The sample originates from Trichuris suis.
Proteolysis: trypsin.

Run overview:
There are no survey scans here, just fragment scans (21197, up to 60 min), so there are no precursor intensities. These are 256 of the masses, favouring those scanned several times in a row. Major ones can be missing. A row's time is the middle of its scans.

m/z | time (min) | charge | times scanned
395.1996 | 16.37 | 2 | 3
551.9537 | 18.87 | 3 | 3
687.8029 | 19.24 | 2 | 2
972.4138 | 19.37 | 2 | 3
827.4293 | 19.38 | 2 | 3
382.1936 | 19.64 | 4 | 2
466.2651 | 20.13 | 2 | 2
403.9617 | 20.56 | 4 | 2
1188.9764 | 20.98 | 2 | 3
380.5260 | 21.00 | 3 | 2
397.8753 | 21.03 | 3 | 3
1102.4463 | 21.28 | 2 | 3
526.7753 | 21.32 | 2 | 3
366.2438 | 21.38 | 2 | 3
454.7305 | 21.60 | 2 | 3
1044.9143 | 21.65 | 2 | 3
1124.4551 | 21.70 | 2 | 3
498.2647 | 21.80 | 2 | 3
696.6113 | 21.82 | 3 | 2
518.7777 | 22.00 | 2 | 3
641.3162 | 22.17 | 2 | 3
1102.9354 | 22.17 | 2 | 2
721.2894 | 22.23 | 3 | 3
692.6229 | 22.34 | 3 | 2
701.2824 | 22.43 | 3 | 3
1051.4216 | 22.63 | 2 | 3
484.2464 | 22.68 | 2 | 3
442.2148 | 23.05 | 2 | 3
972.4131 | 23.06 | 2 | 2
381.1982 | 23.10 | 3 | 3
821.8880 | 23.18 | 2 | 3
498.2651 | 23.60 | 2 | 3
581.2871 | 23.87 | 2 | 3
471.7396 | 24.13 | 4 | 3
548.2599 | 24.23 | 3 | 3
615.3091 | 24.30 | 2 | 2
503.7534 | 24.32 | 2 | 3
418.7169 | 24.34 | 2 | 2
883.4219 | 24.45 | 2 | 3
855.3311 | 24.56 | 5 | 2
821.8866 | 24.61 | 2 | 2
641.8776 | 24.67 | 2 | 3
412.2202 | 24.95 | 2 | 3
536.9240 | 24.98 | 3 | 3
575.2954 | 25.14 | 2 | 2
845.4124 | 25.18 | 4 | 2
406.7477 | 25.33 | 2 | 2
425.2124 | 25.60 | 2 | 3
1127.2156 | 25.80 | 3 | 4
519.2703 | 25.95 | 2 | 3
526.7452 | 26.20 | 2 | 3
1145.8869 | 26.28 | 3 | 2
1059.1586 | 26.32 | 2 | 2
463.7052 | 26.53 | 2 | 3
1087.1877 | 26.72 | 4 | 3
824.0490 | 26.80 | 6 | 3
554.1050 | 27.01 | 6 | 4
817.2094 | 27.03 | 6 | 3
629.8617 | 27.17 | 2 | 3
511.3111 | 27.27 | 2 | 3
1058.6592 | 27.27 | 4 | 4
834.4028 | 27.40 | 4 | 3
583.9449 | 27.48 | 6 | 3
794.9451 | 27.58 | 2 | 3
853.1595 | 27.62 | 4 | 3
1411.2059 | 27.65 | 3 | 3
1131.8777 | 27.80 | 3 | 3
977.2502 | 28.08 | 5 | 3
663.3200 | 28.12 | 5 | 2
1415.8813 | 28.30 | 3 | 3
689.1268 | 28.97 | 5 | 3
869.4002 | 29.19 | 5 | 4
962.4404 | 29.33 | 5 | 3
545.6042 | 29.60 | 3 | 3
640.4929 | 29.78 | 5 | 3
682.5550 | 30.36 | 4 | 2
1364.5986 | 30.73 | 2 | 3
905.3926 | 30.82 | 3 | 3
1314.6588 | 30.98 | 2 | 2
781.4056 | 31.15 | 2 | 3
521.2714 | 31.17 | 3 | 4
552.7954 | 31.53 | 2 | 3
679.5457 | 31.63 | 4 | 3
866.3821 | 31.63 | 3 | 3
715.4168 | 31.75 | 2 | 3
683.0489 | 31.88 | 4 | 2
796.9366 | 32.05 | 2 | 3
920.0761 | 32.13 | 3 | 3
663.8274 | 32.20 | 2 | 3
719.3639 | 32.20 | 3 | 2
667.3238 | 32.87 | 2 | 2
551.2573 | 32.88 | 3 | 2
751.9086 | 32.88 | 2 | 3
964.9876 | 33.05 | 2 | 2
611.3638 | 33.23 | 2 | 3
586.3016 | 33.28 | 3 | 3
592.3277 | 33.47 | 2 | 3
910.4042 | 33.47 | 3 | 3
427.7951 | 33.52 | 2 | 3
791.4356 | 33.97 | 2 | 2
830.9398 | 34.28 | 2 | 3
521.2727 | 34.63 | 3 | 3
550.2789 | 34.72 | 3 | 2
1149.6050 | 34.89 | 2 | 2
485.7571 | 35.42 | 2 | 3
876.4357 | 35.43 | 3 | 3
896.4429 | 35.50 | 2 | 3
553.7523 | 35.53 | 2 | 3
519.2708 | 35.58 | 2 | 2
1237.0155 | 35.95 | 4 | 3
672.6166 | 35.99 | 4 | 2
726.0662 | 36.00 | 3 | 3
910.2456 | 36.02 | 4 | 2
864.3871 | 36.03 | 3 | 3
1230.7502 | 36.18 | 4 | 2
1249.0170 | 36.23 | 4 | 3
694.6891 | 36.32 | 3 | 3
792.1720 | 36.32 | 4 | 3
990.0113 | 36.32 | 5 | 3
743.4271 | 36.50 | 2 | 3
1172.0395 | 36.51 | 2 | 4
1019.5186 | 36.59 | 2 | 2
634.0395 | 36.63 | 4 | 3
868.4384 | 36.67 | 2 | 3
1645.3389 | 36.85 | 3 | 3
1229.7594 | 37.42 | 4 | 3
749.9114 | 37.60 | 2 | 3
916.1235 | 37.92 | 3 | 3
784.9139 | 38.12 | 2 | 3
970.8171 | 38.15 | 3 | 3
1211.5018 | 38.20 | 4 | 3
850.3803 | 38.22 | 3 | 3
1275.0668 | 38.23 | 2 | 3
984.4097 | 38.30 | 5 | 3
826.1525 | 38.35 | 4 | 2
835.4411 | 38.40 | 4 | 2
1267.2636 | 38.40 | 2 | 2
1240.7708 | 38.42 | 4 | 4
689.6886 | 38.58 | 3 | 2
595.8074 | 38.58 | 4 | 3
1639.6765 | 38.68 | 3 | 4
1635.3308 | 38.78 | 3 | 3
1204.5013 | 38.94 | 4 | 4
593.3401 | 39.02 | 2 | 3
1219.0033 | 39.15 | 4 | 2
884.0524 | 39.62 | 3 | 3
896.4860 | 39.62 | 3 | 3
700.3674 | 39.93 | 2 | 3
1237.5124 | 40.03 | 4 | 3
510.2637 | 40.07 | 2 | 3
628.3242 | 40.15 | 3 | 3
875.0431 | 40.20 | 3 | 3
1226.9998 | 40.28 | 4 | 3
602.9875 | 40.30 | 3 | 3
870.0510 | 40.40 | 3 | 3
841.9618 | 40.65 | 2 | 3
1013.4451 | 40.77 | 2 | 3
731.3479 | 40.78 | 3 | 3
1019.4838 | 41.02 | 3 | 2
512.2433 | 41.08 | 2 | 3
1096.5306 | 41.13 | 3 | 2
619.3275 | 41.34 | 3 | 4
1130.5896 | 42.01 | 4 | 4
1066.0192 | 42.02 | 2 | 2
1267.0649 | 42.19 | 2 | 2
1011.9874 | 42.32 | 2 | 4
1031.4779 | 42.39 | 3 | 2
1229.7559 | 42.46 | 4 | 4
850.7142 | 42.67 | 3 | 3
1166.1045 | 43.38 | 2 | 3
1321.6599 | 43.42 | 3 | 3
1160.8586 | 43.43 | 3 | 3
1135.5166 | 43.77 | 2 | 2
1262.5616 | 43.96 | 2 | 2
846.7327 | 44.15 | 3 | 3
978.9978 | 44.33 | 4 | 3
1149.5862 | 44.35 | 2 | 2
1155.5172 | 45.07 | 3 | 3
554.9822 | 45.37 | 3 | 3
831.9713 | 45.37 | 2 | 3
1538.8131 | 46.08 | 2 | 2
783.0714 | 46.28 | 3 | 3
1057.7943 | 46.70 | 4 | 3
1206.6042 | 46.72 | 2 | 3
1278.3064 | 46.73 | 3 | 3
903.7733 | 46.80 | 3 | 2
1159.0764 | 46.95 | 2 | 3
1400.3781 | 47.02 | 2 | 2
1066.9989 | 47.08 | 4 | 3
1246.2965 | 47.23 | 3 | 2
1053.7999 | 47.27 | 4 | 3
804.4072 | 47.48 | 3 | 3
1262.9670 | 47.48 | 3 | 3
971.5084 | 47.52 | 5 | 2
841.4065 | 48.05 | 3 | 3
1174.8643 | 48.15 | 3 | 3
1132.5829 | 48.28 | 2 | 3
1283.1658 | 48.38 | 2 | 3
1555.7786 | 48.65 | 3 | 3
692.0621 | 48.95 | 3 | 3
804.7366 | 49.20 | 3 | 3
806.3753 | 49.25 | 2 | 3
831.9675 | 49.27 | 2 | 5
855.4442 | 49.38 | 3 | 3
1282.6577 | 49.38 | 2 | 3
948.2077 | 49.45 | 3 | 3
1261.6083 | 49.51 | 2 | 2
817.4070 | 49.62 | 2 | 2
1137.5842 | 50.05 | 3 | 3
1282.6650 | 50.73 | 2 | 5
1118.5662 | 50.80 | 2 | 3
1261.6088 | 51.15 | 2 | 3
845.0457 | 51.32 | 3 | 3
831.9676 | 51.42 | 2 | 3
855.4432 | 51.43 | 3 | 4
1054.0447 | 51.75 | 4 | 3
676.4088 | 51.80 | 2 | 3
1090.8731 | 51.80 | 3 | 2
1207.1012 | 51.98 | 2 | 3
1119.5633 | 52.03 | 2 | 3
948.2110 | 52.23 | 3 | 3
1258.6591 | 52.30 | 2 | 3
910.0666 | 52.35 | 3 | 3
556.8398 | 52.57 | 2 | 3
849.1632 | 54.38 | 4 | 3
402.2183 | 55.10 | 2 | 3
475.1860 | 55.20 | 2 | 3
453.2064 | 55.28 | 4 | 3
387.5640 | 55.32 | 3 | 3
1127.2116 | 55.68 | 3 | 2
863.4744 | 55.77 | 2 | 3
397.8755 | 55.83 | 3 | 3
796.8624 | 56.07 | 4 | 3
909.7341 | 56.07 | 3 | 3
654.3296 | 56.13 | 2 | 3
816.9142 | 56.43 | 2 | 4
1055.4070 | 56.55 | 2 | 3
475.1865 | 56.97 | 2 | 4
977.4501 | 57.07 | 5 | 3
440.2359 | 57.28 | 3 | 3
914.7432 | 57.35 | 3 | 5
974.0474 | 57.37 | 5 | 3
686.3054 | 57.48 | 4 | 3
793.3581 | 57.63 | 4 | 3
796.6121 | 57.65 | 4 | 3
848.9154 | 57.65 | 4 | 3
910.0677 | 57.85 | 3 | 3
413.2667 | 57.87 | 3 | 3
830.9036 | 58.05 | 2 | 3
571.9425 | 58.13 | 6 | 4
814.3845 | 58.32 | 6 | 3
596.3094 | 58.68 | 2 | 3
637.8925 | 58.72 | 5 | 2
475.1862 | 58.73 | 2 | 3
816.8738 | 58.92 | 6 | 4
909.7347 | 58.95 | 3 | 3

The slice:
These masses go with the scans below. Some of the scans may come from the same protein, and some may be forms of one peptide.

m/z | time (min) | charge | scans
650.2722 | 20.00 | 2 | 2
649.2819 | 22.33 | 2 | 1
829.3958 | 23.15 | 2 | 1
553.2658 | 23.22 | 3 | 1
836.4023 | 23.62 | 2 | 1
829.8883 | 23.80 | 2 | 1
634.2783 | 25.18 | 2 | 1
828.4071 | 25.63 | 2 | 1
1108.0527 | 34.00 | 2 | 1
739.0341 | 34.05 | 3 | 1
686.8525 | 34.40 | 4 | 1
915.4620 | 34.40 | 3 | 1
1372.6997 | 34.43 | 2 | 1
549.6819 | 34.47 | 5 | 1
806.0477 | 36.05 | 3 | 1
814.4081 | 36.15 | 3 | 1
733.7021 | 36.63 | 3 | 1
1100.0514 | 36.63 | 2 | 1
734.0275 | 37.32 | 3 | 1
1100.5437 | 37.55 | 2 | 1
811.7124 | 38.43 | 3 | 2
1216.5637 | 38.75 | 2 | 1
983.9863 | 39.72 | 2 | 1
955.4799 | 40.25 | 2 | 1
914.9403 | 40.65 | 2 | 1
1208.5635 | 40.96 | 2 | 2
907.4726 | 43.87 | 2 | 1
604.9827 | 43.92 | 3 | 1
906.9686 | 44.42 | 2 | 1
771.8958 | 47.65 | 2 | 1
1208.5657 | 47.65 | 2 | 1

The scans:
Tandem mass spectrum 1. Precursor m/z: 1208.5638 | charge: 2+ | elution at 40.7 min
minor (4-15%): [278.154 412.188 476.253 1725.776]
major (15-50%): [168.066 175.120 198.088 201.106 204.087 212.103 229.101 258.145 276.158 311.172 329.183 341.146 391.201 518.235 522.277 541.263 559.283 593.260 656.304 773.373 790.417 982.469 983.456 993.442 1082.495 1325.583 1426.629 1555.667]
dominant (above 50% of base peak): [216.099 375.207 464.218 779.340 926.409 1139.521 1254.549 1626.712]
What each peak is: {"b(2)-H2O": 198.09, "b(2)": 216.10, "y(2)-H2O": 258.15, "y(2)": 276.16, "b(3)-H2O": 311.17, "b(3)": 329.18, "y(4)": 464.22, "b(4)": 476.25, "b(5)-H2O": 559.28, "y(5)": 593.26, "y(6)": 779.34, "b(7)": 790.42, "y(7)": 926.41, "y(9)": 1082.50, "y(10)": 1139.52, "y(11)": 1254.55, "y(12)": 1325.58, "y(13)": 1426.63, "y(14)": 1555.67, "y(15)": 1626.71, "y(16)": 1725.78}
Best candidate: NTIFTNVAETADGGVFWEGMEK
Assignment confidence: 99%

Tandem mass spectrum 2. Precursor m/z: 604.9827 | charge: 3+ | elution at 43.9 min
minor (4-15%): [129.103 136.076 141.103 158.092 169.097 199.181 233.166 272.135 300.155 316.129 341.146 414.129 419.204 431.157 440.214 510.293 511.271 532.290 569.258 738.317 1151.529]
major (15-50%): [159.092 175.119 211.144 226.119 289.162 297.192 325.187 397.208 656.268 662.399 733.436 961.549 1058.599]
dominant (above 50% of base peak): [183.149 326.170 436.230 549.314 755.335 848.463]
What each peak is: {"PA-CO internal": 141.10, "y(1)-NH3": 158.09, "immonium W": 159.09, "PA internal": 169.10, "y(1)": 175.12, "PI-CO internal": 183.15, "PI internal": 211.14, "PAG internal": 226.12, "y(3)-NH3": 272.14, "y(3)": 289.16, "IDA internal": 300.16, "b(2)": 316.13, "PAGV internal": 325.19, "PID internal": 326.17, "DPAG internal": 341.15, "PIDA internal": 397.21, "y(4)-NH3": 419.20, "b(3)": 431.16, "y(4)": 436.23, "PIDAI internal": 510.29, "y(5)-NH3": 532.29, "y(5)": 549.31, "b(6)": 656.27, "y(6)": 662.40, "y(7)": 733.44, "b(7)": 755.34, "y(8)": 848.46, "y(9)": 961.55, "y(10)": 1058.60, "b(11)": 1151.53}
Best candidate: WEDPAGVPIDAIIFGGR
Assignment confidence: 99%

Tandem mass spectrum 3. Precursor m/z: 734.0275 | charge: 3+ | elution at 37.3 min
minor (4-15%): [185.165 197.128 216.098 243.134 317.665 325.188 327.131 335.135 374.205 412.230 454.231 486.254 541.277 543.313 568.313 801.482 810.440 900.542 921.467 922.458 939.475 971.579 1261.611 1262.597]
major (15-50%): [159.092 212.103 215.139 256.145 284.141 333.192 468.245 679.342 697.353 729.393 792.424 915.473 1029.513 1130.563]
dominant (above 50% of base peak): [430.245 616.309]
What each peak is: {"immonium W": 159.09, "PN internal": 212.10, "a(2)": 215.14, "TN internal": 216.10, "b(2)": 243.13, "PW-CO internal": 256.15, "PW internal": 284.14, "PNI internal": 325.19, "DPN internal": 327.13, "y(2)": 333.19, "y(3)": 430.25, "PNIQ(deam) internal": 454.23, "b(4)-H2O": 468.25, "b(4)": 486.25, "y(4)-H2O": 541.28, "y(5)": 616.31, "b(6)-H2O": 679.34, "b(6)": 697.35, "y(6)": 729.39, "b(7)-H2O": 792.42, "b(7)": 810.44, "y(7)": 915.47, "b(8)-H2O": 921.47, "b(8)-NH3": 922.46, "b(8)": 939.48, "y(8)": 1029.51, "y(9)": 1130.56, "y(10)": 1261.61}
Best candidate: ELKDPNIQ(deam)MTNWLGEPWK
Assignment confidence: 99%

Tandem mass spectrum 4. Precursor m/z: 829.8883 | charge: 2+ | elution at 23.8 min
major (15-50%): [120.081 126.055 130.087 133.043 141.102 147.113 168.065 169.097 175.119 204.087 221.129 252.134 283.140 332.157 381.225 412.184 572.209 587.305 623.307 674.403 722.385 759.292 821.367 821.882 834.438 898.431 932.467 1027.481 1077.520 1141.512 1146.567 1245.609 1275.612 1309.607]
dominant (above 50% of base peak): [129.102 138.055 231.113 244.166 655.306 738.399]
What each peak is: {"immonium F": 120.08, "y(1)-H2O": 129.10, "y(1)-NH3": 130.09, "immonium C(cam)": 133.04, "PA-CO internal": 141.10, "y(1)": 147.11, "PA internal": 169.10, "a(2)": 221.13, "b(2)-H2O": 231.11, "y(2)": 244.17, "PAN internal": 283.14, "b(3)-H2O": 332.16, "y(3)": 381.23, "PANQ(deam) internal": 412.18, "y(11)-CH4SO²⁺": 623.31, "y(11)²⁺": 655.31, "y(6)-CH4SO": 674.40, "y(6)": 738.40, "prec-NH3²⁺": 821.37, "y(7)": 898.43, "y(8)": 1027.48, "y(9)-CH4SO": 1077.52, "y(9)": 1141.51, "y(11)-CH4SO": 1245.61, "y(11)": 1309.61}
Best candidate: FTTPANQ(deam)C(cam)PIM(ox)HPK
Assignment confidence: 95%

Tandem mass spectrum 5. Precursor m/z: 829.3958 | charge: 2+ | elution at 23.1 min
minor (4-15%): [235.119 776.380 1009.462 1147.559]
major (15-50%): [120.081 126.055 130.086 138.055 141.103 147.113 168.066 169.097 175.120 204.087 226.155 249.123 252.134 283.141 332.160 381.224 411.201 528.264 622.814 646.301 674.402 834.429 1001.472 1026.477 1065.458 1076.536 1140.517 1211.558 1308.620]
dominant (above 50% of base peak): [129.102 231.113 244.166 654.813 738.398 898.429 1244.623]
Compared with scan 4, the neutral mass is about 0.98 Da lighter. The peaks in common include that scan's y(1), y(2), y(3), y(6) and y(7). Shifted by that mass, divided by the ion's charge: that scan's y(8) to 1026.48, y(9) to 1140.52, y(11) to 1308.62, y(11)²⁺ to 654.81.
What each peak is: {"immonium F": 120.08, "y(1)-H2O": 129.10, "y(1)-NH3": 130.09, "PA-CO internal": 141.10, "y(1)": 147.11, "PA internal": 169.10, "y(2)-H2O": 226.16, "b(2)-H2O": 231.11, "HP internal": 235.12, "y(2)": 244.17, "b(2)": 249.12, "PAN internal": 283.14, "b(3)-H2O": 332.16, "y(3)": 381.22, "PANQ internal": 411.20, "y(4)": 528.26, "y(11)-CH4SO²⁺": 622.81, "y(11)-NH3²⁺": 646.30, "y(11)²⁺": 654.81, "y(6)-CH4SO": 674.40, "y(6)": 738.40, "y(7)-CH4SO": 834.43, "y(7)": 898.43, "y(8)-NH3": 1009.46, "y(8)": 1026.48, "y(9)-CH4SO": 1076.54, "y(9)": 1140.52, "y(10)": 1211.56, "y(11)-CH4SO": 1244.62, "y(11)": 1308.62}
Best candidate: FTTPANQC(cam)PIM(ox)HPK
Assignment confidence: 99%

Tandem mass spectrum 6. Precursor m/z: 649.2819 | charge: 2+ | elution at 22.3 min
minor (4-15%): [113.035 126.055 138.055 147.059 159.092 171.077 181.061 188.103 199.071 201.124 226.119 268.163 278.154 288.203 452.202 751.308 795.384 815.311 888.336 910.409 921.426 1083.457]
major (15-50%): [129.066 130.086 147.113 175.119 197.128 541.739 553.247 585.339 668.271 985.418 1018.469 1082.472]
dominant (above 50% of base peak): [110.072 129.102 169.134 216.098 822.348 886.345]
What each peak is: {"y(1)-H2O": 129.10, "y(1)-NH3": 130.09, "y(1)": 147.11, "a(2)": 188.10, "b(2)-NH3": 199.07, "b(2)": 216.10, "y(2)": 278.15, "y(3)": 452.20, "y(9)²⁺": 541.74, "y(4)": 553.25, "y(5)": 668.27, "y(6)-CH4SO": 751.31, "y(6)": 815.31, "y(7)-CH4SO": 822.35, "y(7)": 886.35, "y(8)": 985.42, "y(9)-CH4SO": 1018.47, "y(9)": 1082.47}
Best candidate: TNPVAM(ox)DTC(pam)MK
Assignment confidence: 90%

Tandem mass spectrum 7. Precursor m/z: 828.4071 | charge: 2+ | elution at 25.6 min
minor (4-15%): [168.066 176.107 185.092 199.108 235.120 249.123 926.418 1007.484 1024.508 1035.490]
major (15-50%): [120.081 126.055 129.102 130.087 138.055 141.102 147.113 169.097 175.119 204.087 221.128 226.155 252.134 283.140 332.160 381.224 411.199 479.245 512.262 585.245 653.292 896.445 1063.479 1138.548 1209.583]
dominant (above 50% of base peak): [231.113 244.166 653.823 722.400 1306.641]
Against scan 5, this peptide measures about 1.98 Da lighter. Shared peaks include scan 5's b(2), y(1), y(2) and y(3). Moved by the same mass: that scan's y(7) to 896.45, y(8) to 1024.51, y(9) to 1138.55, y(10) to 1209.58, y(11) to 1306.64.
What each peak is: {"immonium F": 120.08, "y(1)-H2O": 129.10, "y(1)-NH3": 130.09, "PA-CO internal": 141.10, "y(1)": 147.11, "PA internal": 169.10, "TP internal": 199.11, "a(2)": 221.13, "y(2)-H2O": 226.16, "b(2)-H2O": 231.11, "HP internal": 235.12, "y(2)": 244.17, "b(2)": 249.12, "PAN internal": 283.14, "b(3)-H2O": 332.16, "y(3)": 381.22, "PANQ internal": 411.20, "PIMH internal": 479.25, "y(4)": 512.26, "PANQC(pam) internal": 585.25, "y(11)²⁺": 653.82, "y(6)": 722.40, "y(7)": 896.45, "y(8)-NH3": 1007.48, "y(8)": 1024.51, "y(9)": 1138.55, "y(10)": 1209.58, "y(11)": 1306.64}
Best candidate: FTTPANQC(pam)PIMHPK
Assignment confidence: 90%

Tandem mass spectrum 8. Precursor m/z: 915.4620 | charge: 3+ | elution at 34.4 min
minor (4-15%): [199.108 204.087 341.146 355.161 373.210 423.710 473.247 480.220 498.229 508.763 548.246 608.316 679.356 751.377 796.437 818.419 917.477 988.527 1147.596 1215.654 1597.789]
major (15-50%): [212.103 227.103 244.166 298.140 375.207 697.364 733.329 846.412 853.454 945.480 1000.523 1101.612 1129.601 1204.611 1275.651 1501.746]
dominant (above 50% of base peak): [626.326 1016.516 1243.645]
What each peak is: {"PE-CO internal": 199.11, "NP internal": 212.10, "PE internal": 227.10, "PEA internal": 298.14, "NPE internal": 341.15, "PEAG internal": 355.16, "b(7)²⁺": 423.71, "b(8)²⁺": 473.25, "PGTSH internal": 480.22, "b(9)²⁺": 508.76, "b(4)": 548.25, "y(6)-H2O": 608.32, "y(6)": 626.33, "y(7)-H2O": 679.36, "y(7)": 697.36, "b(6)": 733.33, "y(15)²⁺": 751.38, "y(8)": 796.44, "a(7)": 818.42, "b(7)": 846.41, "y(9)": 853.45, "b(8)": 945.48, "a(9)": 988.53, "y(10)": 1000.52, "b(9)": 1016.52, "a(10)": 1101.61, "b(10)": 1129.60, "y(11)": 1147.60, "y(12)": 1204.61, "a(11)": 1215.65, "b(11)": 1243.65, "y(13)": 1275.65, "y(15)": 1501.75, "b(15)": 1597.79}
Best candidate: FREDGQLVAINPEAGFFGVAPGTSHK
Assignment confidence: 99%

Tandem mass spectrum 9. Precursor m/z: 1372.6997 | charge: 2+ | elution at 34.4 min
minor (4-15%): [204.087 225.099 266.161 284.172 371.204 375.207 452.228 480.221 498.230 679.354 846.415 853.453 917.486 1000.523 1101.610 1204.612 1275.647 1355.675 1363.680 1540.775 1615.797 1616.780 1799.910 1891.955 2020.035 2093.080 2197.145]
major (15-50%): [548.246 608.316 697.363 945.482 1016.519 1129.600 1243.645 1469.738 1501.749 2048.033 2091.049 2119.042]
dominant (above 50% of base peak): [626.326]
Same neutral mass as scan 8, in a different charge state and at about the same time. Recurring here: scan 8's b(11), y(6), y(7), y(9), y(10), y(12), y(13) and y(15).
What each peak is: {"SH internal": 225.10, "y(2)-H2O": 266.16, "y(2)": 284.17, "y(3)": 371.20, "PGTSH internal": 480.22, "b(4)": 548.25, "y(6)-H2O": 608.32, "y(6)": 626.33, "y(7)-H2O": 679.35, "y(7)": 697.36, "b(7)": 846.42, "y(9)": 853.45, "a(8)": 917.49, "b(8)": 945.48, "y(10)": 1000.52, "b(9)": 1016.52, "a(10)": 1101.61, "b(10)": 1129.60, "y(12)": 1204.61, "b(11)": 1243.65, "y(13)": 1275.65, "prec-H2O²⁺": 1363.68, "b(13)": 1469.74, "y(15)": 1501.75, "b(14)": 1540.78, "y(16)": 1615.80, "y(18)": 1799.91, "a(19)": 2020.04, "b(19)": 2048.03, "y(22)": 2197.15}
Best candidate: FREDGQLVAINPEAGFFGVAPGTSHK
Assignment confidence: 99%

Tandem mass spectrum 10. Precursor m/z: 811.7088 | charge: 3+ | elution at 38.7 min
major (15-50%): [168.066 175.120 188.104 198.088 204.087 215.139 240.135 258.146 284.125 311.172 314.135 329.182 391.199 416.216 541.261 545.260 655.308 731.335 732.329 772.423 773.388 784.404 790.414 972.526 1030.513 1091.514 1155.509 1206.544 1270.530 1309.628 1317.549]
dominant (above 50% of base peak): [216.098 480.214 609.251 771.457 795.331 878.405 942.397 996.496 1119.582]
What each peak is: {"a(2)": 188.10, "b(2)-H2O": 198.09, "TI internal": 215.14, "b(2)": 216.10, "y(2)-H2O": 258.15, "b(3)-H2O": 311.17, "b(3)": 329.18, "y(4)-CH4SO": 416.22, "y(4)": 480.21, "y(5)": 609.25, "y(6)-CH4SO": 731.34, "b(7)-NH3": 773.39, "b(7)": 790.41, "y(6)": 795.33, "y(7)-CH4SO": 878.41, "y(7)": 942.40, "y(10)-CH4SO": 1091.51, "y(10)": 1155.51, "y(11)-CH4SO": 1206.54, "y(11)": 1270.53}
Best candidate: NTIFTNVAETADGGVFWEGM(ox)EK with an M+1 precursor
Assignment confidence: 90%

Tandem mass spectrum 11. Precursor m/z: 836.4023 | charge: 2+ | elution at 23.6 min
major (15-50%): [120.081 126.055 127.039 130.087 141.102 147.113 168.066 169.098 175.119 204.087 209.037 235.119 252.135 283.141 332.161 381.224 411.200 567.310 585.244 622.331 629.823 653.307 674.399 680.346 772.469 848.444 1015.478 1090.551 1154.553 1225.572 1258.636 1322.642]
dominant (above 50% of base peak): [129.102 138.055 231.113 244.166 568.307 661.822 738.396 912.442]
Against scan 5, the neutral mass is about 14.01 Da heavier. The peaks in common include that scan's y(1), y(2), y(3) and y(6). Moved by the same mass, divided by the ion's charge: that scan's y(7) to 912.44, y(9) to 1154.55, y(10) to 1225.57, y(11) to 1322.64, y(11)²⁺ to 661.82.
What each peak is: {"immonium F": 120.08, "y(1)-H2O": 129.10, "y(1)-NH3": 130.09, "PA-CO internal": 141.10, "y(1)": 147.11, "PA internal": 169.10, "b(2)-H2O": 231.11, "HP internal": 235.12, "y(2)": 244.17, "PAN internal": 283.14, "b(3)-H2O": 332.16, "y(3)": 381.22, "PANQ internal": 411.20, "PANQC(pam) internal": 585.24, "y(11)-CH4SO²⁺": 629.82, "y(11)-NH3²⁺": 653.31, "y(11)²⁺": 661.82, "y(6)-CH4SO": 674.40, "y(6)": 738.40, "y(7)-CH4SO": 848.44, "y(7)": 912.44, "y(9)-CH4SO": 1090.55, "y(9)": 1154.55, "y(10)": 1225.57, "y(11)-CH4SO": 1258.64, "y(11)": 1322.64}
Best candidate: FTTPANQC(pam)PIM(ox)HPK
Assignment confidence: 85%

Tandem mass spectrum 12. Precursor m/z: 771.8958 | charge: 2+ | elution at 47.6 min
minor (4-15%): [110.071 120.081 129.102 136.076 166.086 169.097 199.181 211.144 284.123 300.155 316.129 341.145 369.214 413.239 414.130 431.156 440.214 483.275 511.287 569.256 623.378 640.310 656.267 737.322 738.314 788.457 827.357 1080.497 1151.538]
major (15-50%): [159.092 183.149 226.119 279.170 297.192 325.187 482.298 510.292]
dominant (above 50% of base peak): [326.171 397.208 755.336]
Relative to scan 2, this peptide measures about 270.15 Da lighter. The peaks in common include scan 2's b(2), b(3), b(6), b(7) and b(11). Shifted by that mass: that scan's y(4) to 166.09 (y(1) here), y(5) to 279.17 (y(2) here), y(10) to 788.46 (y(7) here).
What each peak is: {"immonium F": 120.08, "immonium W": 159.09, "y(1)": 166.09, "PAG internal": 226.12, "y(2)": 279.17, "DPA internal": 284.12, "IDA internal": 300.16, "b(2)": 316.13, "PAGV internal": 325.19, "PID internal": 326.17, "DPAG internal": 341.15, "PIDA internal": 397.21, "IDAI internal": 413.24, "b(3)": 431.16, "PIDAI internal": 510.29, "PIDAII internal": 623.38, "b(6)": 656.27, "b(7)-H2O": 737.32, "b(7)": 755.34, "y(7)": 788.46, "b(10)": 1080.50, "b(11)": 1151.54}
Best candidate: WEDPAGVPIDAIIF
Assignment confidence: 99%

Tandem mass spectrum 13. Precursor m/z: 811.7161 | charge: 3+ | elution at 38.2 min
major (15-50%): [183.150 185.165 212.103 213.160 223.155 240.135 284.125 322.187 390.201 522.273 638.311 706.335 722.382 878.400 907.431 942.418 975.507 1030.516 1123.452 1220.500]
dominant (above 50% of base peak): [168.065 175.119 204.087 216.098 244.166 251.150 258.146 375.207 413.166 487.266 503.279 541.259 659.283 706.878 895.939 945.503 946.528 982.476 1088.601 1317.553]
What each peak is: none
Best candidate: unidentified

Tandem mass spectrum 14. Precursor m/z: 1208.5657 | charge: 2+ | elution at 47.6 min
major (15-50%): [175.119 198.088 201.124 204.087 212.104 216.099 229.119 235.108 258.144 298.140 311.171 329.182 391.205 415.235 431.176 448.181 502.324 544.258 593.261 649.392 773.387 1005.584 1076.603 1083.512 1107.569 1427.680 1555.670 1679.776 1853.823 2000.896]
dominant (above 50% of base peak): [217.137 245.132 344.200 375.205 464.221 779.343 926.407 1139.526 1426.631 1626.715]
The same precursor as scan 1, but 7 min later. Recurring here: that scan's y(4), y(5), y(6), y(7), y(10), y(13), y(14) and y(15).
What each peak is: {"b(2)-H2O": 198.09, "b(2)": 216.10, "y(2)-H2O": 258.14, "b(3)-H2O": 311.17, "b(3)": 329.18, "y(4)": 464.22, "y(5)": 593.26, "b(7)-NH3": 773.39, "y(6)": 779.34, "y(7)": 926.41, "y(10)": 1139.53, "y(13)": 1426.63, "y(14)": 1555.67, "y(15)": 1626.72}
Best candidate: NTIFTNVAETADGGVFWEGMEK
Assignment confidence: 90%

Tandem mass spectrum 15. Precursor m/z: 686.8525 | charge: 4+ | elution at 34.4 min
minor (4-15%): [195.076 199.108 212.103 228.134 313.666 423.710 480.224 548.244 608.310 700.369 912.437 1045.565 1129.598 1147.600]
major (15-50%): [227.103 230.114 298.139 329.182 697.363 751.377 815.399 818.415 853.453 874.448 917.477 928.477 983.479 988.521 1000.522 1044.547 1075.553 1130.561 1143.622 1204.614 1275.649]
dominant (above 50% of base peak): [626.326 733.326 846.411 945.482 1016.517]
The same neutral mass as scan 9, in a different charge state and at about the same time. Shared peaks include that scan's b(9), b(10), y(6), y(7), y(9), y(10), y(12) and y(13).
What each peak is: {"PE-CO internal": 199.11, "NP internal": 212.10, "PE internal": 227.10, "IN internal": 228.13, "PEA internal": 298.14, "y(6)²⁺": 313.67, "b(7)²⁺": 423.71, "PGTSH internal": 480.22, "b(4)": 548.24, "y(6)-H2O": 608.31, "y(6)": 626.33, "y(7)": 697.36, "b(6)": 733.33, "y(15)²⁺": 751.38, "a(7)": 818.42, "b(7)": 846.41, "y(9)": 853.45, "b(8)": 945.48, "a(9)": 988.52, "y(10)": 1000.52, "b(9)": 1016.52, "b(10)": 1129.60, "y(11)-NH3": 1130.56, "y(11)": 1147.60, "y(12)": 1204.61, "y(13)": 1275.65}
Best candidate: FREDGQLVAINPEAGFFGVAPGTSHK
Assignment confidence: 99%

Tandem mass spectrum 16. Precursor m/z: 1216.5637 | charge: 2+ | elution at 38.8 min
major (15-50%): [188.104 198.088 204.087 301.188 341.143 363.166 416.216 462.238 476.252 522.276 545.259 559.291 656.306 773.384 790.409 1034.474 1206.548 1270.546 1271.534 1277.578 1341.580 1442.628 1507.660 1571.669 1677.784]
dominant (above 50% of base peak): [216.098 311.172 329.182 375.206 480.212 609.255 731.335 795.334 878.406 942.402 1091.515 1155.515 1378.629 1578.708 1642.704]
Relative to scan 14, the neutral mass is about 16.00 Da heavier. Shared peaks include scan 14's b(2) and b(3). Moved by the same mass: that scan's y(4) to 480.21, y(5) to 609.26, y(6) to 795.33, y(7) to 942.40, y(10) to 1155.52.
What each peak is: {"a(2)": 188.10, "b(2)-H2O": 198.09, "b(2)": 216.10, "a(3)": 301.19, "b(3)-H2O": 311.17, "b(3)": 329.18, "FTN internal": 363.17, "y(4)-CH4SO": 416.22, "FTNV internal": 462.24, "b(4)": 476.25, "y(4)": 480.21, "y(5)-CH4SO": 545.26, "b(5)-H2O": 559.29, "y(5)": 609.26, "y(6)-CH4SO": 731.34, "b(7)-NH3": 773.38, "b(7)": 790.41, "y(6)": 795.33, "y(7)-CH4SO": 878.41, "y(7)": 942.40, "y(10)-CH4SO": 1091.52, "y(10)": 1155.52, "y(11)-CH4SO": 1206.55, "y(11)": 1270.55, "y(12)-CH4SO": 1277.58, "y(12)": 1341.58, "y(13)-CH4SO": 1378.63, "y(13)": 1442.63, "y(14)": 1571.67, "y(15)-CH4SO": 1578.71, "y(15)": 1642.70, "y(16)-CH4SO": 1677.78}
Best candidate: NTIFTNVAETADGGVFWEGM(ox)EK
Assignment confidence: 99%

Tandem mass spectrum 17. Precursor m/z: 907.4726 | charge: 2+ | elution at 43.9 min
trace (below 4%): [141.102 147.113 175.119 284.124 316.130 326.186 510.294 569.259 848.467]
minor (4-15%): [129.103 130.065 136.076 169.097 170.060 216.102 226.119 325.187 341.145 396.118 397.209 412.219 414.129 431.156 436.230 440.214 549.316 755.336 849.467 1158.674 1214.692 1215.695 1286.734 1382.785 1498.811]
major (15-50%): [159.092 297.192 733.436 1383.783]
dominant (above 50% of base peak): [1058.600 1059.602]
What each peak is: {"immonium W": 159.09, "y(1)": 175.12, "PAG internal": 226.12, "DPA internal": 284.12, "b(2)": 316.13, "PAGV internal": 325.19, "DPAG internal": 341.15, "PIDA internal": 397.21, "b(3)": 431.16, "y(4)": 436.23, "PIDAI internal": 510.29, "y(5)": 549.32, "y(7)": 733.44, "b(7)": 755.34, "y(8)": 848.47, "y(8) iso1": 849.47, "y(10)": 1058.60, "y(10) iso1": 1059.60, "y(12)": 1214.69, "y(12) iso1": 1215.70, "y(14)": 1382.79, "y(14) iso1": 1383.78}
Best candidate: WEDPAGVPIDAIIFGGR with an M+1 precursor
Assignment confidence: 99%

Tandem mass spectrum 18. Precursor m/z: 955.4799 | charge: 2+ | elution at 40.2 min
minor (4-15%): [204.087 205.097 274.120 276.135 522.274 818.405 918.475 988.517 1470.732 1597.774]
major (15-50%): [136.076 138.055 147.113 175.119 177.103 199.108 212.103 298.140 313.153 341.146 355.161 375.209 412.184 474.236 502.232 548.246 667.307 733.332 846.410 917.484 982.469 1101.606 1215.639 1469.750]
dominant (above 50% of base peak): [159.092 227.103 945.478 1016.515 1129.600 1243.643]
Compared with scan 8, this peptide measures about 834.42 Da lighter. The peaks in common include scan 8's b(4), b(6), b(7), b(8), b(9), b(10) and b(11).
What each peak is: {"AGF internal": 276.14, "PEA internal": 298.14, "y(2)": 313.15, "NPE internal": 341.15, "PEAG internal": 355.16, "NPEA internal": 412.18, "PEAGF internal": 502.23, "b(4)": 548.25, "y(6)": 667.31, "b(6)": 733.33, "b(7)": 846.41, "a(8)": 917.48, "b(8)": 945.48, "a(9)": 988.52, "b(9)": 1016.52, "a(10)": 1101.61, "b(10)": 1129.60, "a(11)": 1215.64, "b(11)": 1243.64, "b(13)": 1469.75}
Best candidate: FREDGQLVAINPEAGFF
Assignment confidence: 99%

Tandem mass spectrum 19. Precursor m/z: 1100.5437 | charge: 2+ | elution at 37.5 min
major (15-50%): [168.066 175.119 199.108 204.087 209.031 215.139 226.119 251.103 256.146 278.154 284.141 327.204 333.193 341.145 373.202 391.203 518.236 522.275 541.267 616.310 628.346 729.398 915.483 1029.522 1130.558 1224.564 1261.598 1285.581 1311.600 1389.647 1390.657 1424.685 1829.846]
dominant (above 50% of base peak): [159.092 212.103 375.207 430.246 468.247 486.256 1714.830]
The same neutral mass as scan 3, in a different charge state and at about the same time. Shared peaks include that scan's y(2), y(3), y(5), y(6), y(7), y(8), y(9) and y(10).
What each peak is: {"immonium W": 159.09, "PN internal": 212.10, "a(2)": 215.14, "PW-CO internal": 256.15, "PW internal": 284.14, "y(2)": 333.19, "y(3)": 430.25, "b(4)-H2O": 468.25, "b(4)": 486.26, "y(4)-H2O": 541.27, "y(5)": 616.31, "y(6)": 729.40, "y(7)": 915.48, "y(8)": 1029.52, "y(9)": 1130.56, "y(10)": 1261.60, "y(11)": 1390.66, "y(14)": 1714.83, "y(15)": 1829.85}
Best candidate: ELKDPNIQ(deam)MTNWLGEPWK
Assignment confidence: 75%
Not ruled out: ELKDPN(deam)IQMTNWLGEPWK (confidence 20%)
Same sequence; the site is what is uncertain.

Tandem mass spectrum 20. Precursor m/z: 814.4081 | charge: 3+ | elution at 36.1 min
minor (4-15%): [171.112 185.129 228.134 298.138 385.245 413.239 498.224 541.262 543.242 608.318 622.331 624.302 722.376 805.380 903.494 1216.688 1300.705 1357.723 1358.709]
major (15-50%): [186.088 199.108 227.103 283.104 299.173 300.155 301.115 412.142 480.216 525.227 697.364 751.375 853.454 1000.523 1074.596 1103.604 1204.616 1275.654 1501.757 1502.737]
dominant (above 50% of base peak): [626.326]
Compared with scan 8, the neutral mass is about 303.16 Da lighter. Shared peaks include scan 8's y(6), y(7), y(9), y(10), y(12), y(13), y(15) and y(15)²⁺. Moved by the same mass: scan 8's b(7) to 543.24 (b(5) here).
What each peak is: {"VA internal": 171.11, "GQ internal": 186.09, "PE-CO internal": 199.11, "PE internal": 227.10, "IN internal": 228.13, "PEA internal": 298.14, "GQL internal": 299.17, "DGQ internal": 301.12, "b(4)-H2O": 412.14, "b(5)-H2O": 525.23, "b(5)": 543.24, "y(6)-H2O": 608.32, "b(6)-H2O": 624.30, "y(6)": 626.33, "y(7)": 697.36, "y(15)²⁺": 751.38, "y(9)": 853.45, "y(10)": 1000.52, "y(12)": 1204.62, "y(13)": 1275.65, "y(15)": 1501.76}
Best candidate: EDGQLVAINPEAGFFGVAPGTSHK
Assignment confidence: 90%
Probably mixed in: IADLISLNNNLTSIK/2 at m/z 814.96, with b(2) 185.13, b(3) 300.16, b(4) 413.24, y(8) 903.49, y(10) 1103.60, y(11) 1216.69

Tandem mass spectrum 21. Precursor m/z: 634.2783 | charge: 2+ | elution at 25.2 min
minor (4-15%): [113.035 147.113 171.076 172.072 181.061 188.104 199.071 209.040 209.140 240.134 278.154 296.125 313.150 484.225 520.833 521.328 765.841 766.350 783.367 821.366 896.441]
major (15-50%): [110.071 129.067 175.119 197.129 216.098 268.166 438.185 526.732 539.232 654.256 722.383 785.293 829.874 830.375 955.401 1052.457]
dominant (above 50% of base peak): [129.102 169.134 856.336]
Against scan 6, this peptide measures about 30.01 Da lighter. Recurring here: that scan's b(2), y(1) and y(2). Moved by the same mass, divided by the ion's charge: scan 6's y(6) to 785.29, y(7) to 856.34, y(8) to 955.40, y(9) to 1052.46, y(9)²⁺ to 526.73.
What each peak is: {"y(1)-H2O": 129.10, "y(1)": 147.11, "PV-CO internal": 169.13, "a(2)": 188.10, "PV internal": 197.13, "b(2)-NH3": 199.07, "b(2)": 216.10, "PVA internal": 268.17, "y(2)": 278.15, "b(3)-NH3": 296.13, "b(3)": 313.15, "y(3)": 438.19, "y(9)²⁺": 526.73, "y(4)": 539.23, "y(5)": 654.26, "y(6)": 785.29, "b(8)": 830.38, "y(7)": 856.34, "y(8)": 955.40, "y(9)": 1052.46}
Best candidate: TNPVAMDTC(cam)MK
Assignment confidence: 99%

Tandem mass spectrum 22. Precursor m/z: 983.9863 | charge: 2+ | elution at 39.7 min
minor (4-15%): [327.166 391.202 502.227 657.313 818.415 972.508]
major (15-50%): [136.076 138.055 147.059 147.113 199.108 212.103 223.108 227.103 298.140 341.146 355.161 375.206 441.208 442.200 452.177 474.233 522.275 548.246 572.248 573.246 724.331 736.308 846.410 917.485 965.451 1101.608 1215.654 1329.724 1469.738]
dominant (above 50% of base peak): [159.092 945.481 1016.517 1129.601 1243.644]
Compared with scan 18, the neutral mass is about 57.01 Da heavier. Recurring here: scan 18's b(4), b(7), b(8), b(9), b(10), b(11) and b(13). Shifted by that mass: scan 18's y(6) to 724.33 (y(7) here).
What each peak is: {"y(2)": 223.11, "PEA internal": 298.14, "NPE internal": 341.15, "PEAG internal": 355.16, "PEAGF internal": 502.23, "b(4)": 548.25, "y(7)": 724.33, "a(7)": 818.42, "b(7)": 846.41, "a(8)": 917.49, "b(8)": 945.48, "b(9)": 1016.52, "a(10)": 1101.61, "b(10)": 1129.60, "a(11)": 1215.65, "b(11)": 1243.64, "b(13)": 1469.74}
Best candidate: FREDGQLVAINPEAGFFG
Assignment confidence: 90%

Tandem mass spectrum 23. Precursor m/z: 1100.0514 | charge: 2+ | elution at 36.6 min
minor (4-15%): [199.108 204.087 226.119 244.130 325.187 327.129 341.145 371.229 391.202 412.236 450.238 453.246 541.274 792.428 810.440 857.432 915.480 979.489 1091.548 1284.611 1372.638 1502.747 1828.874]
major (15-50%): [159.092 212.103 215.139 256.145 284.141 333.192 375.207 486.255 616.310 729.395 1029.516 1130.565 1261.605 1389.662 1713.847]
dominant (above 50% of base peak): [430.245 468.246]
Against scan 3, this peptide measures about 0.97 Da lighter. Recurring here: scan 3's y(2), y(3), y(5), y(6), y(7), y(8), y(9) and y(10).
What each peak is: {"immonium W": 159.09, "PN internal": 212.10, "a(2)": 215.14, "KD internal": 244.13, "PW-CO internal": 256.15, "PW internal": 284.14, "PNI internal": 325.19, "DPN internal": 327.13, "y(2)": 333.19, "b(3)": 371.23, "y(3)-H2O": 412.24, "y(3)": 430.25, "PNIQ internal": 453.25, "b(4)-H2O": 468.25, "b(4)": 486.26, "y(4)-H2O": 541.27, "y(5)": 616.31, "y(6)": 729.40, "b(7)-H2O": 792.43, "b(7)": 810.44, "y(14)²⁺": 857.43, "y(7)": 915.48, "y(8)": 1029.52, "prec-NH3²⁺": 1091.55, "y(9)": 1130.57, "y(10)": 1261.61, "y(11)-NH3": 1372.64, "y(11)": 1389.66, "y(12)": 1502.75, "y(14)": 1713.85, "y(15)": 1828.87}
Best candidate: ELKDPNIQMTNWLGEPWK
Assignment confidence: 99%

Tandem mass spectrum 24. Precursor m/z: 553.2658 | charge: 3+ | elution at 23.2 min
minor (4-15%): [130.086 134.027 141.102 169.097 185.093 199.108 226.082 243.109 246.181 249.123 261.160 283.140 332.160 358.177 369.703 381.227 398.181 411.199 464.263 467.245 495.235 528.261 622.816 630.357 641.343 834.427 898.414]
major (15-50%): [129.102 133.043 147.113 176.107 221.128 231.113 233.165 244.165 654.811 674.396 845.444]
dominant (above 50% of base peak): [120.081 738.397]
Same neutral mass as scan 5, at another charge and at about the same time. Recurring here: that scan's b(2), y(1), y(2), y(3), y(4), y(6), y(7) and y(11)²⁺.
What each peak is: {"immonium F": 120.08, "y(1)-H2O": 129.10, "y(1)-NH3": 130.09, "immonium C(cam)": 133.04, "PA-CO internal": 141.10, "y(1)": 147.11, "PA internal": 169.10, "TP internal": 199.11, "a(2)": 221.13, "b(2)-H2O": 231.11, "NQ internal": 243.11, "y(2)": 244.17, "b(2)": 249.12, "PAN internal": 283.14, "b(3)-H2O": 332.16, "PIM(ox) internal": 358.18, "y(6)²⁺": 369.70, "y(3)": 381.23, "PANQ internal": 411.20, "y(4)-CH4SO": 464.26, "PIM(ox)H internal": 495.24, "y(4)": 528.26, "y(11)-CH4SO²⁺": 622.82, "y(5)": 641.34, "y(11)²⁺": 654.81, "y(6)-CH4SO": 674.40, "y(6)": 738.40, "y(7)-CH4SO": 834.43, "y(7)": 898.41}
Best candidate: FTTPANQC(cam)PIM(ox)HPK
Assignment confidence: 99%

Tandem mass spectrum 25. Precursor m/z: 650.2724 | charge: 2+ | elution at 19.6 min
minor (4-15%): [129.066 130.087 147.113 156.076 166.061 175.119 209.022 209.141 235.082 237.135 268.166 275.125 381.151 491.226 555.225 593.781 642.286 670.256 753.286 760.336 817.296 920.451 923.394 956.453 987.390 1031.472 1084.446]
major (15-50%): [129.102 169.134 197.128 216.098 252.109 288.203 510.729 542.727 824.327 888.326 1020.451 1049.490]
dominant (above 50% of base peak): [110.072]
Compared with scan 6, the neutral mass is about 1.98 Da heavier. Recurring here: scan 6's b(2) and y(1). Shifted by that mass: that scan's y(4) to 555.23, y(5) to 670.26, y(6) to 817.30, y(7) to 888.33, y(8) to 987.39.
What each peak is: {"y(1)-H2O": 129.10, "y(1)-NH3": 130.09, "y(1)": 147.11, "b(2)": 216.10, "PVA internal": 268.17, "y(4)-CH4SO": 491.23, "y(9)-CH4SO²⁺": 510.73, "y(9)²⁺": 542.73, "y(4)": 555.23, "y(5)": 670.26, "y(6)-CH4SO": 753.29, "y(6)": 817.30, "y(7)-CH4SO": 824.33, "y(7)": 888.33, "y(8)-CH4SO": 923.39, "y(8)": 987.39, "y(9)-CH4SO": 1020.45, "y(9)": 1084.45}
Best candidate: TNPVAM(ox)DTC(cam)M(ox)K
Assignment confidence: 99%

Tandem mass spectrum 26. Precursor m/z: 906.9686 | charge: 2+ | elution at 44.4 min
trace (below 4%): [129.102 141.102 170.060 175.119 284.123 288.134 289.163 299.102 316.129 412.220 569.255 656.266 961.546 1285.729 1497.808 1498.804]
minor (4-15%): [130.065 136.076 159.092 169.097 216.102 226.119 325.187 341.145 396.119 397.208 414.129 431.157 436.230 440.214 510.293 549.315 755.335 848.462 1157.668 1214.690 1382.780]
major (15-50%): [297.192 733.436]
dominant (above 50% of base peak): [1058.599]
The same neutral mass as scan 2, at another charge. Recurring here: scan 2's y(1), y(3), y(4), y(5), y(7), y(8), y(9) and y(10).
What each peak is: {"PA-CO internal": 141.10, "immonium W": 159.09, "PA internal": 169.10, "y(1)": 175.12, "PAG internal": 226.12, "DPA internal": 284.12, "a(2)": 288.13, "y(3)": 289.16, "b(2)": 316.13, "PAGV internal": 325.19, "DPAG internal": 341.15, "PIDA internal": 397.21, "b(3)": 431.16, "y(4)": 436.23, "PIDAI internal": 510.29, "y(5)": 549.32, "b(6)": 656.27, "y(7)": 733.44, "b(7)": 755.34, "y(8)": 848.46, "y(9)": 961.55, "y(10)": 1058.60, "y(11)": 1157.67, "y(12)": 1214.69, "y(13)": 1285.73, "y(14)": 1382.78, "y(15)": 1497.81, "y(15) iso1": 1498.80}
Best candidate: WEDPAGVPIDAIIFGGR
Assignment confidence: 99%

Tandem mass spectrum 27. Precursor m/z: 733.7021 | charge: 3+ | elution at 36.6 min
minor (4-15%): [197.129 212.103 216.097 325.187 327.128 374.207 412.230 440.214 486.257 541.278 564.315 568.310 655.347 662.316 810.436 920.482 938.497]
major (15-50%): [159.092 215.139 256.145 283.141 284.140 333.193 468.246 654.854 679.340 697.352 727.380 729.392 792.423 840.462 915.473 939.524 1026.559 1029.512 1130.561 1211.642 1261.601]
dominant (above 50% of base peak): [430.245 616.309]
The same neutral mass as scan 23, in a different charge state and at about the same time. Shared peaks include scan 23's y(2), y(3), y(5), y(6), y(7), y(8), y(9) and y(10).
What each peak is: {"immonium W": 159.09, "PN internal": 212.10, "a(2)": 215.14, "TN internal": 216.10, "PW-CO internal": 256.15, "PW internal": 284.14, "PNI internal": 325.19, "DPN internal": 327.13, "y(2)": 333.19, "y(3)": 430.25, "DPNI internal": 440.21, "b(4)-H2O": 468.25, "b(4)": 486.26, "y(4)-H2O": 541.28, "y(5)": 616.31, "b(6)-H2O": 679.34, "b(6)": 697.35, "y(6)": 729.39, "b(7)-H2O": 792.42, "b(7)": 810.44, "y(7)": 915.47, "b(8)-H2O": 920.48, "b(8)": 938.50, "y(8)": 1029.51, "y(9)": 1130.56, "y(10)": 1261.60}
Best candidate: ELKDPNIQMTNWLGEPWK
Assignment confidence: 99%

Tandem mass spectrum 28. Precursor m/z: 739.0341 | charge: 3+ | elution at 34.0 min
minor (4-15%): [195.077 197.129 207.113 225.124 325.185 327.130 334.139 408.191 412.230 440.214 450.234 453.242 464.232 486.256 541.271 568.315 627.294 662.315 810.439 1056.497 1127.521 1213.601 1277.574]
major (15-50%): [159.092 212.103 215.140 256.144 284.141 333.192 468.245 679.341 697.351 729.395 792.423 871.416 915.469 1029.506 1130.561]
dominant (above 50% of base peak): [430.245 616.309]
Relative to scan 23, the neutral mass is about 15.99 Da heavier. The peaks in common include that scan's b(7), y(2), y(3), y(5), y(6), y(7), y(8) and y(9).
What each peak is: {"immonium W": 159.09, "y(3)-NH3²⁺": 207.11, "PN internal": 212.10, "a(2)": 215.14, "b(2)-H2O": 225.12, "PW-CO internal": 256.14, "PW internal": 284.14, "PNI internal": 325.19, "DPN internal": 327.13, "y(2)": 333.19, "y(3)": 430.25, "DPNI internal": 440.21, "PNIQ internal": 453.24, "b(4)-H2O": 468.25, "b(4)": 486.26, "y(4)-H2O": 541.27, "y(5)": 616.31, "b(6)-H2O": 679.34, "b(6)": 697.35, "y(6)": 729.40, "b(7)-H2O": 792.42, "b(7)": 810.44, "y(7)": 915.47, "y(8)": 1029.51, "y(9)": 1130.56, "y(10)-CH4SO": 1213.60}
Best candidate: ELKDPNIQM(ox)TNWLGEPWK
Assignment confidence: 99%

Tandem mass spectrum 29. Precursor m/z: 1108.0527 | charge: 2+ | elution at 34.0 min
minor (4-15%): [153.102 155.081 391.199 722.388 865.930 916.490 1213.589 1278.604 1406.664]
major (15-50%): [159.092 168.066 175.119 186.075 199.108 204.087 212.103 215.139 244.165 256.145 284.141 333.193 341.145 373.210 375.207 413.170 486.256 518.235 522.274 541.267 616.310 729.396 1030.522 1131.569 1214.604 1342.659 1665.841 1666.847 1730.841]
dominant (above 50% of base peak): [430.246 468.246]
Same neutral mass as scan 28, in a different charge state and at about the same time. Shared peaks include scan 28's b(4), y(2), y(3), y(5) and y(6).
What each peak is: {"immonium W": 159.09, "a(2)": 215.14, "y(2)": 333.19, "y(3)": 430.25, "b(4)-H2O": 468.25, "b(4)": 486.26, "y(5)": 616.31, "y(6)": 729.40, "y(14)-CH4SO": 1665.84}
Best candidate: ELKDPNIQM(ox)TNWLGEPWK
Assignment confidence: 90%

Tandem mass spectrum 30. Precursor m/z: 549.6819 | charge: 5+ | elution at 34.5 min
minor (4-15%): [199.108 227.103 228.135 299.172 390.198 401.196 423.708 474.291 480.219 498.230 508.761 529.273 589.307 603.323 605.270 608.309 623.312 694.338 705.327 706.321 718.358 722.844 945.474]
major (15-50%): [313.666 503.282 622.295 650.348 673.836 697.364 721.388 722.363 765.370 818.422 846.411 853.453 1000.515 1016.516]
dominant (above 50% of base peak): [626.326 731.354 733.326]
Same neutral mass as scan 15, at another charge and at about the same time. Recurring here: that scan's b(7)²⁺, b(8), b(9), y(6), y(6)²⁺, y(7), y(9) and y(10).
What each peak is: {"PE-CO internal": 199.11, "PE internal": 227.10, "IN internal": 228.14, "GQL internal": 299.17, "y(6)²⁺": 313.67, "b(7)²⁺": 423.71, "PGTSH internal": 480.22, "b(9)²⁺": 508.76, "y(5)": 529.27, "b(5)": 605.27, "y(6)-H2O": 608.31, "y(6)": 626.33, "y(14)-NH3²⁺": 694.34, "y(7)": 697.36, "a(6)": 705.33, "b(6)": 733.33, "b(7)": 846.41, "y(9)": 853.45, "b(8)": 945.47, "y(10)": 1000.52, "b(9)": 1016.52}
Best candidate: FREDGQLVAINPEAGFFGVAPGTSHK
Assignment confidence: 90%

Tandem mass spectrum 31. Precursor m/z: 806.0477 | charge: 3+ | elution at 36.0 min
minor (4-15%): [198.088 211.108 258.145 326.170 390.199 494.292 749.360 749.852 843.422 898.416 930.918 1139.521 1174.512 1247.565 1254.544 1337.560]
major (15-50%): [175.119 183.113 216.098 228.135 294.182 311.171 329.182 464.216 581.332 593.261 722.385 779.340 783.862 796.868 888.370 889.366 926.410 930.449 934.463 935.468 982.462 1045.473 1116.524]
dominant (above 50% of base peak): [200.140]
Same neutral mass as scan 14, in a different charge state, but 12 min earlier. Shared peaks include that scan's b(2), b(3), y(4), y(5), y(6), y(7) and y(10).
What each peak is: {"b(2)-H2O": 198.09, "b(2)": 216.10, "y(2)-H2O": 258.15, "b(3)-H2O": 311.17, "b(3)": 329.18, "y(4)": 464.22, "y(5)": 593.26, "y(6)": 779.34, "y(7)": 926.41, "y(10)": 1139.52, "y(11)": 1254.54}
Best candidate: NTIFTNVAETADGGVFWEGMEK
Assignment confidence: 90%

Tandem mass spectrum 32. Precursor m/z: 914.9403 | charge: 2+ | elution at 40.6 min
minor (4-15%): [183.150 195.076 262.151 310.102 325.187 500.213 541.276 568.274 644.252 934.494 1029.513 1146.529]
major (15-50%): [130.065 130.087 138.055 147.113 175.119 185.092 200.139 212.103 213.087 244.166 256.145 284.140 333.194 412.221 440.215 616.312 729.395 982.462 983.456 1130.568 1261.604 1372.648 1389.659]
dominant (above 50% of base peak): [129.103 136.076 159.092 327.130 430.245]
Against scan 27, the neutral mass is about 370.22 Da lighter. Recurring here: scan 27's y(2), y(3), y(5), y(6), y(8), y(9) and y(10). Moved by the same mass: scan 27's b(6) to 327.13 (b(3) here), b(7) to 440.22 (b(4) here), b(8) to 568.27 (b(5) here).
What each peak is: {"y(1)-H2O": 129.10, "y(1)-NH3": 130.09, "y(1)": 147.11, "immonium W": 159.09, "a(2)": 185.09, "b(2)-H2O": 195.08, "PN internal": 212.10, "b(2)": 213.09, "PW-CO internal": 256.15, "PW internal": 284.14, "b(3)-NH3": 310.10, "PNI internal": 325.19, "b(3)": 327.13, "y(2)": 333.19, "a(4)": 412.22, "y(3)": 430.25, "b(4)": 440.22, "y(4)-H2O": 541.28, "b(5)": 568.27, "y(5)": 616.31, "y(6)": 729.40, "y(8)": 1029.51, "y(9)": 1130.57, "y(10)": 1261.60, "y(11)-NH3": 1372.65, "y(11)": 1389.66}
Best candidate: DPNIQMTNWLGEPWK
Assignment confidence: 99%

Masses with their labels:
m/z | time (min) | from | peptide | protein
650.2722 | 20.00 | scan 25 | TNPVAM(ox)DTC(cam)M(ox)K | phosphoenolpyruvate carboxykinase (GTP) (A0A085MIT4)
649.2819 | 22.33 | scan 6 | TNPVAM(ox)DTC(pam)MK | phosphoenolpyruvate carboxykinase (GTP) (A0A085MIT4)
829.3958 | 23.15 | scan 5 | FTTPANQC(cam)PIM(ox)HPK | phosphoenolpyruvate carboxykinase (GTP) (A0A085MIT4)
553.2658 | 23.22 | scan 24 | FTTPANQC(cam)PIM(ox)HPK | phosphoenolpyruvate carboxykinase (GTP) (A0A085MIT4)
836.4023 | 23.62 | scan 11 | FTTPANQC(pam)PIM(ox)HPK | phosphoenolpyruvate carboxykinase (GTP) (A0A085MIT4)
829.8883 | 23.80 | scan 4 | FTTPANQ(deam)C(cam)PIM(ox)HPK | phosphoenolpyruvate carboxykinase (GTP) (A0A085MIT4)
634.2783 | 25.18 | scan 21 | TNPVAMDTC(cam)MK | phosphoenolpyruvate carboxykinase (GTP) (A0A085MIT4)
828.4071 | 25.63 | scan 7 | FTTPANQC(pam)PIMHPK | phosphoenolpyruvate carboxykinase (GTP) (A0A085MIT4)
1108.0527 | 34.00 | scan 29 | ELKDPNIQM(ox)TNWLGEPWK | phosphoenolpyruvate carboxykinase (GTP) (A0A085MIT4)
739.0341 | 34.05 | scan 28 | ELKDPNIQM(ox)TNWLGEPWK | phosphoenolpyruvate carboxykinase (GTP) (A0A085MIT4)
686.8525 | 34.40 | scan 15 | FREDGQLVAINPEAGFFGVAPGTSHK | phosphoenolpyruvate carboxykinase (GTP) (A0A085MIT4)
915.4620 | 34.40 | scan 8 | FREDGQLVAINPEAGFFGVAPGTSHK | phosphoenolpyruvate carboxykinase (GTP) (A0A085MIT4)
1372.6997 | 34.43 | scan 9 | FREDGQLVAINPEAGFFGVAPGTSHK | phosphoenolpyruvate carboxykinase (GTP) (A0A085MIT4)
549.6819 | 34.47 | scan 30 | FREDGQLVAINPEAGFFGVAPGTSHK | phosphoenolpyruvate carboxykinase (GTP) (A0A085MIT4)
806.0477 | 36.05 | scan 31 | NTIFTNVAETADGGVFWEGMEK | phosphoenolpyruvate carboxykinase (GTP) (A0A085MIT4)
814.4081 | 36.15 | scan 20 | EDGQLVAINPEAGFFGVAPGTSHK | phosphoenolpyruvate carboxykinase (GTP) (A0A085MIT4)
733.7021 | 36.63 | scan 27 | ELKDPNIQMTNWLGEPWK | phosphoenolpyruvate carboxykinase (GTP) (A0A085MIT4)
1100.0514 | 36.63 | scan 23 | ELKDPNIQMTNWLGEPWK | phosphoenolpyruvate carboxykinase (GTP) (A0A085MIT4)
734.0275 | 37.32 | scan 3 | ELKDPNIQ(deam)MTNWLGEPWK | phosphoenolpyruvate carboxykinase (GTP) (A0A085MIT4)
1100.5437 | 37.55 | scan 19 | ELKDPNIQ(deam)MTNWLGEPWK (site uncertain) | phosphoenolpyruvate carboxykinase (GTP) (A0A085MIT4)
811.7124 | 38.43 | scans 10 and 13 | NTIFTNVAETADGGVFWEGM(ox)EK with an M+1 precursor | phosphoenolpyruvate carboxykinase (GTP) (A0A085MIT4)
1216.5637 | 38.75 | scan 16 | NTIFTNVAETADGGVFWEGM(ox)EK | phosphoenolpyruvate carboxykinase (GTP) (A0A085MIT4)
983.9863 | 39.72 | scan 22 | FREDGQLVAINPEAGFFG | phosphoenolpyruvate carboxykinase (GTP) (A0A085MIT4)
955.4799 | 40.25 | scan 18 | FREDGQLVAINPEAGFF | phosphoenolpyruvate carboxykinase (GTP) (A0A085MIT4)
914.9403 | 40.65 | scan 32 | DPNIQMTNWLGEPWK | phosphoenolpyruvate carboxykinase (GTP) (A0A085MIT4)
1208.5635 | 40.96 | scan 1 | NTIFTNVAETADGGVFWEGMEK | phosphoenolpyruvate carboxykinase (GTP) (A0A085MIT4)
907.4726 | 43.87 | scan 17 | WEDPAGVPIDAIIFGGR with an M+1 precursor | phosphoenolpyruvate carboxykinase (GTP) (A0A085MIT4)
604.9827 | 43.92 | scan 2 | WEDPAGVPIDAIIFGGR | phosphoenolpyruvate carboxykinase (GTP) (A0A085MIT4)
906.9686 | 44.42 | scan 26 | WEDPAGVPIDAIIFGGR | phosphoenolpyruvate carboxykinase (GTP) (A0A085MIT4)
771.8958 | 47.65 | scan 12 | WEDPAGVPIDAIIF | phosphoenolpyruvate carboxykinase (GTP) (A0A085MIT4)
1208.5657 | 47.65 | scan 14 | NTIFTNVAETADGGVFWEGMEK | phosphoenolpyruvate carboxykinase (GTP) (A0A085MIT4)

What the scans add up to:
- Scans 1, 2, 3, 4, 5, 6, 7, 8, 9, 10, 11, 12, 14, 15, 16, 17, 18, 19, 20, 21, 22, 23, 24, 25, 26, 27, 28, 29, 30, 31 and 32: 11 peptides of phosphoenolpyruvate carboxykinase (GTP) (M513_02015, A0A085MIT4). These scans cover residues 350-426 and 440-470 of its 655 residues.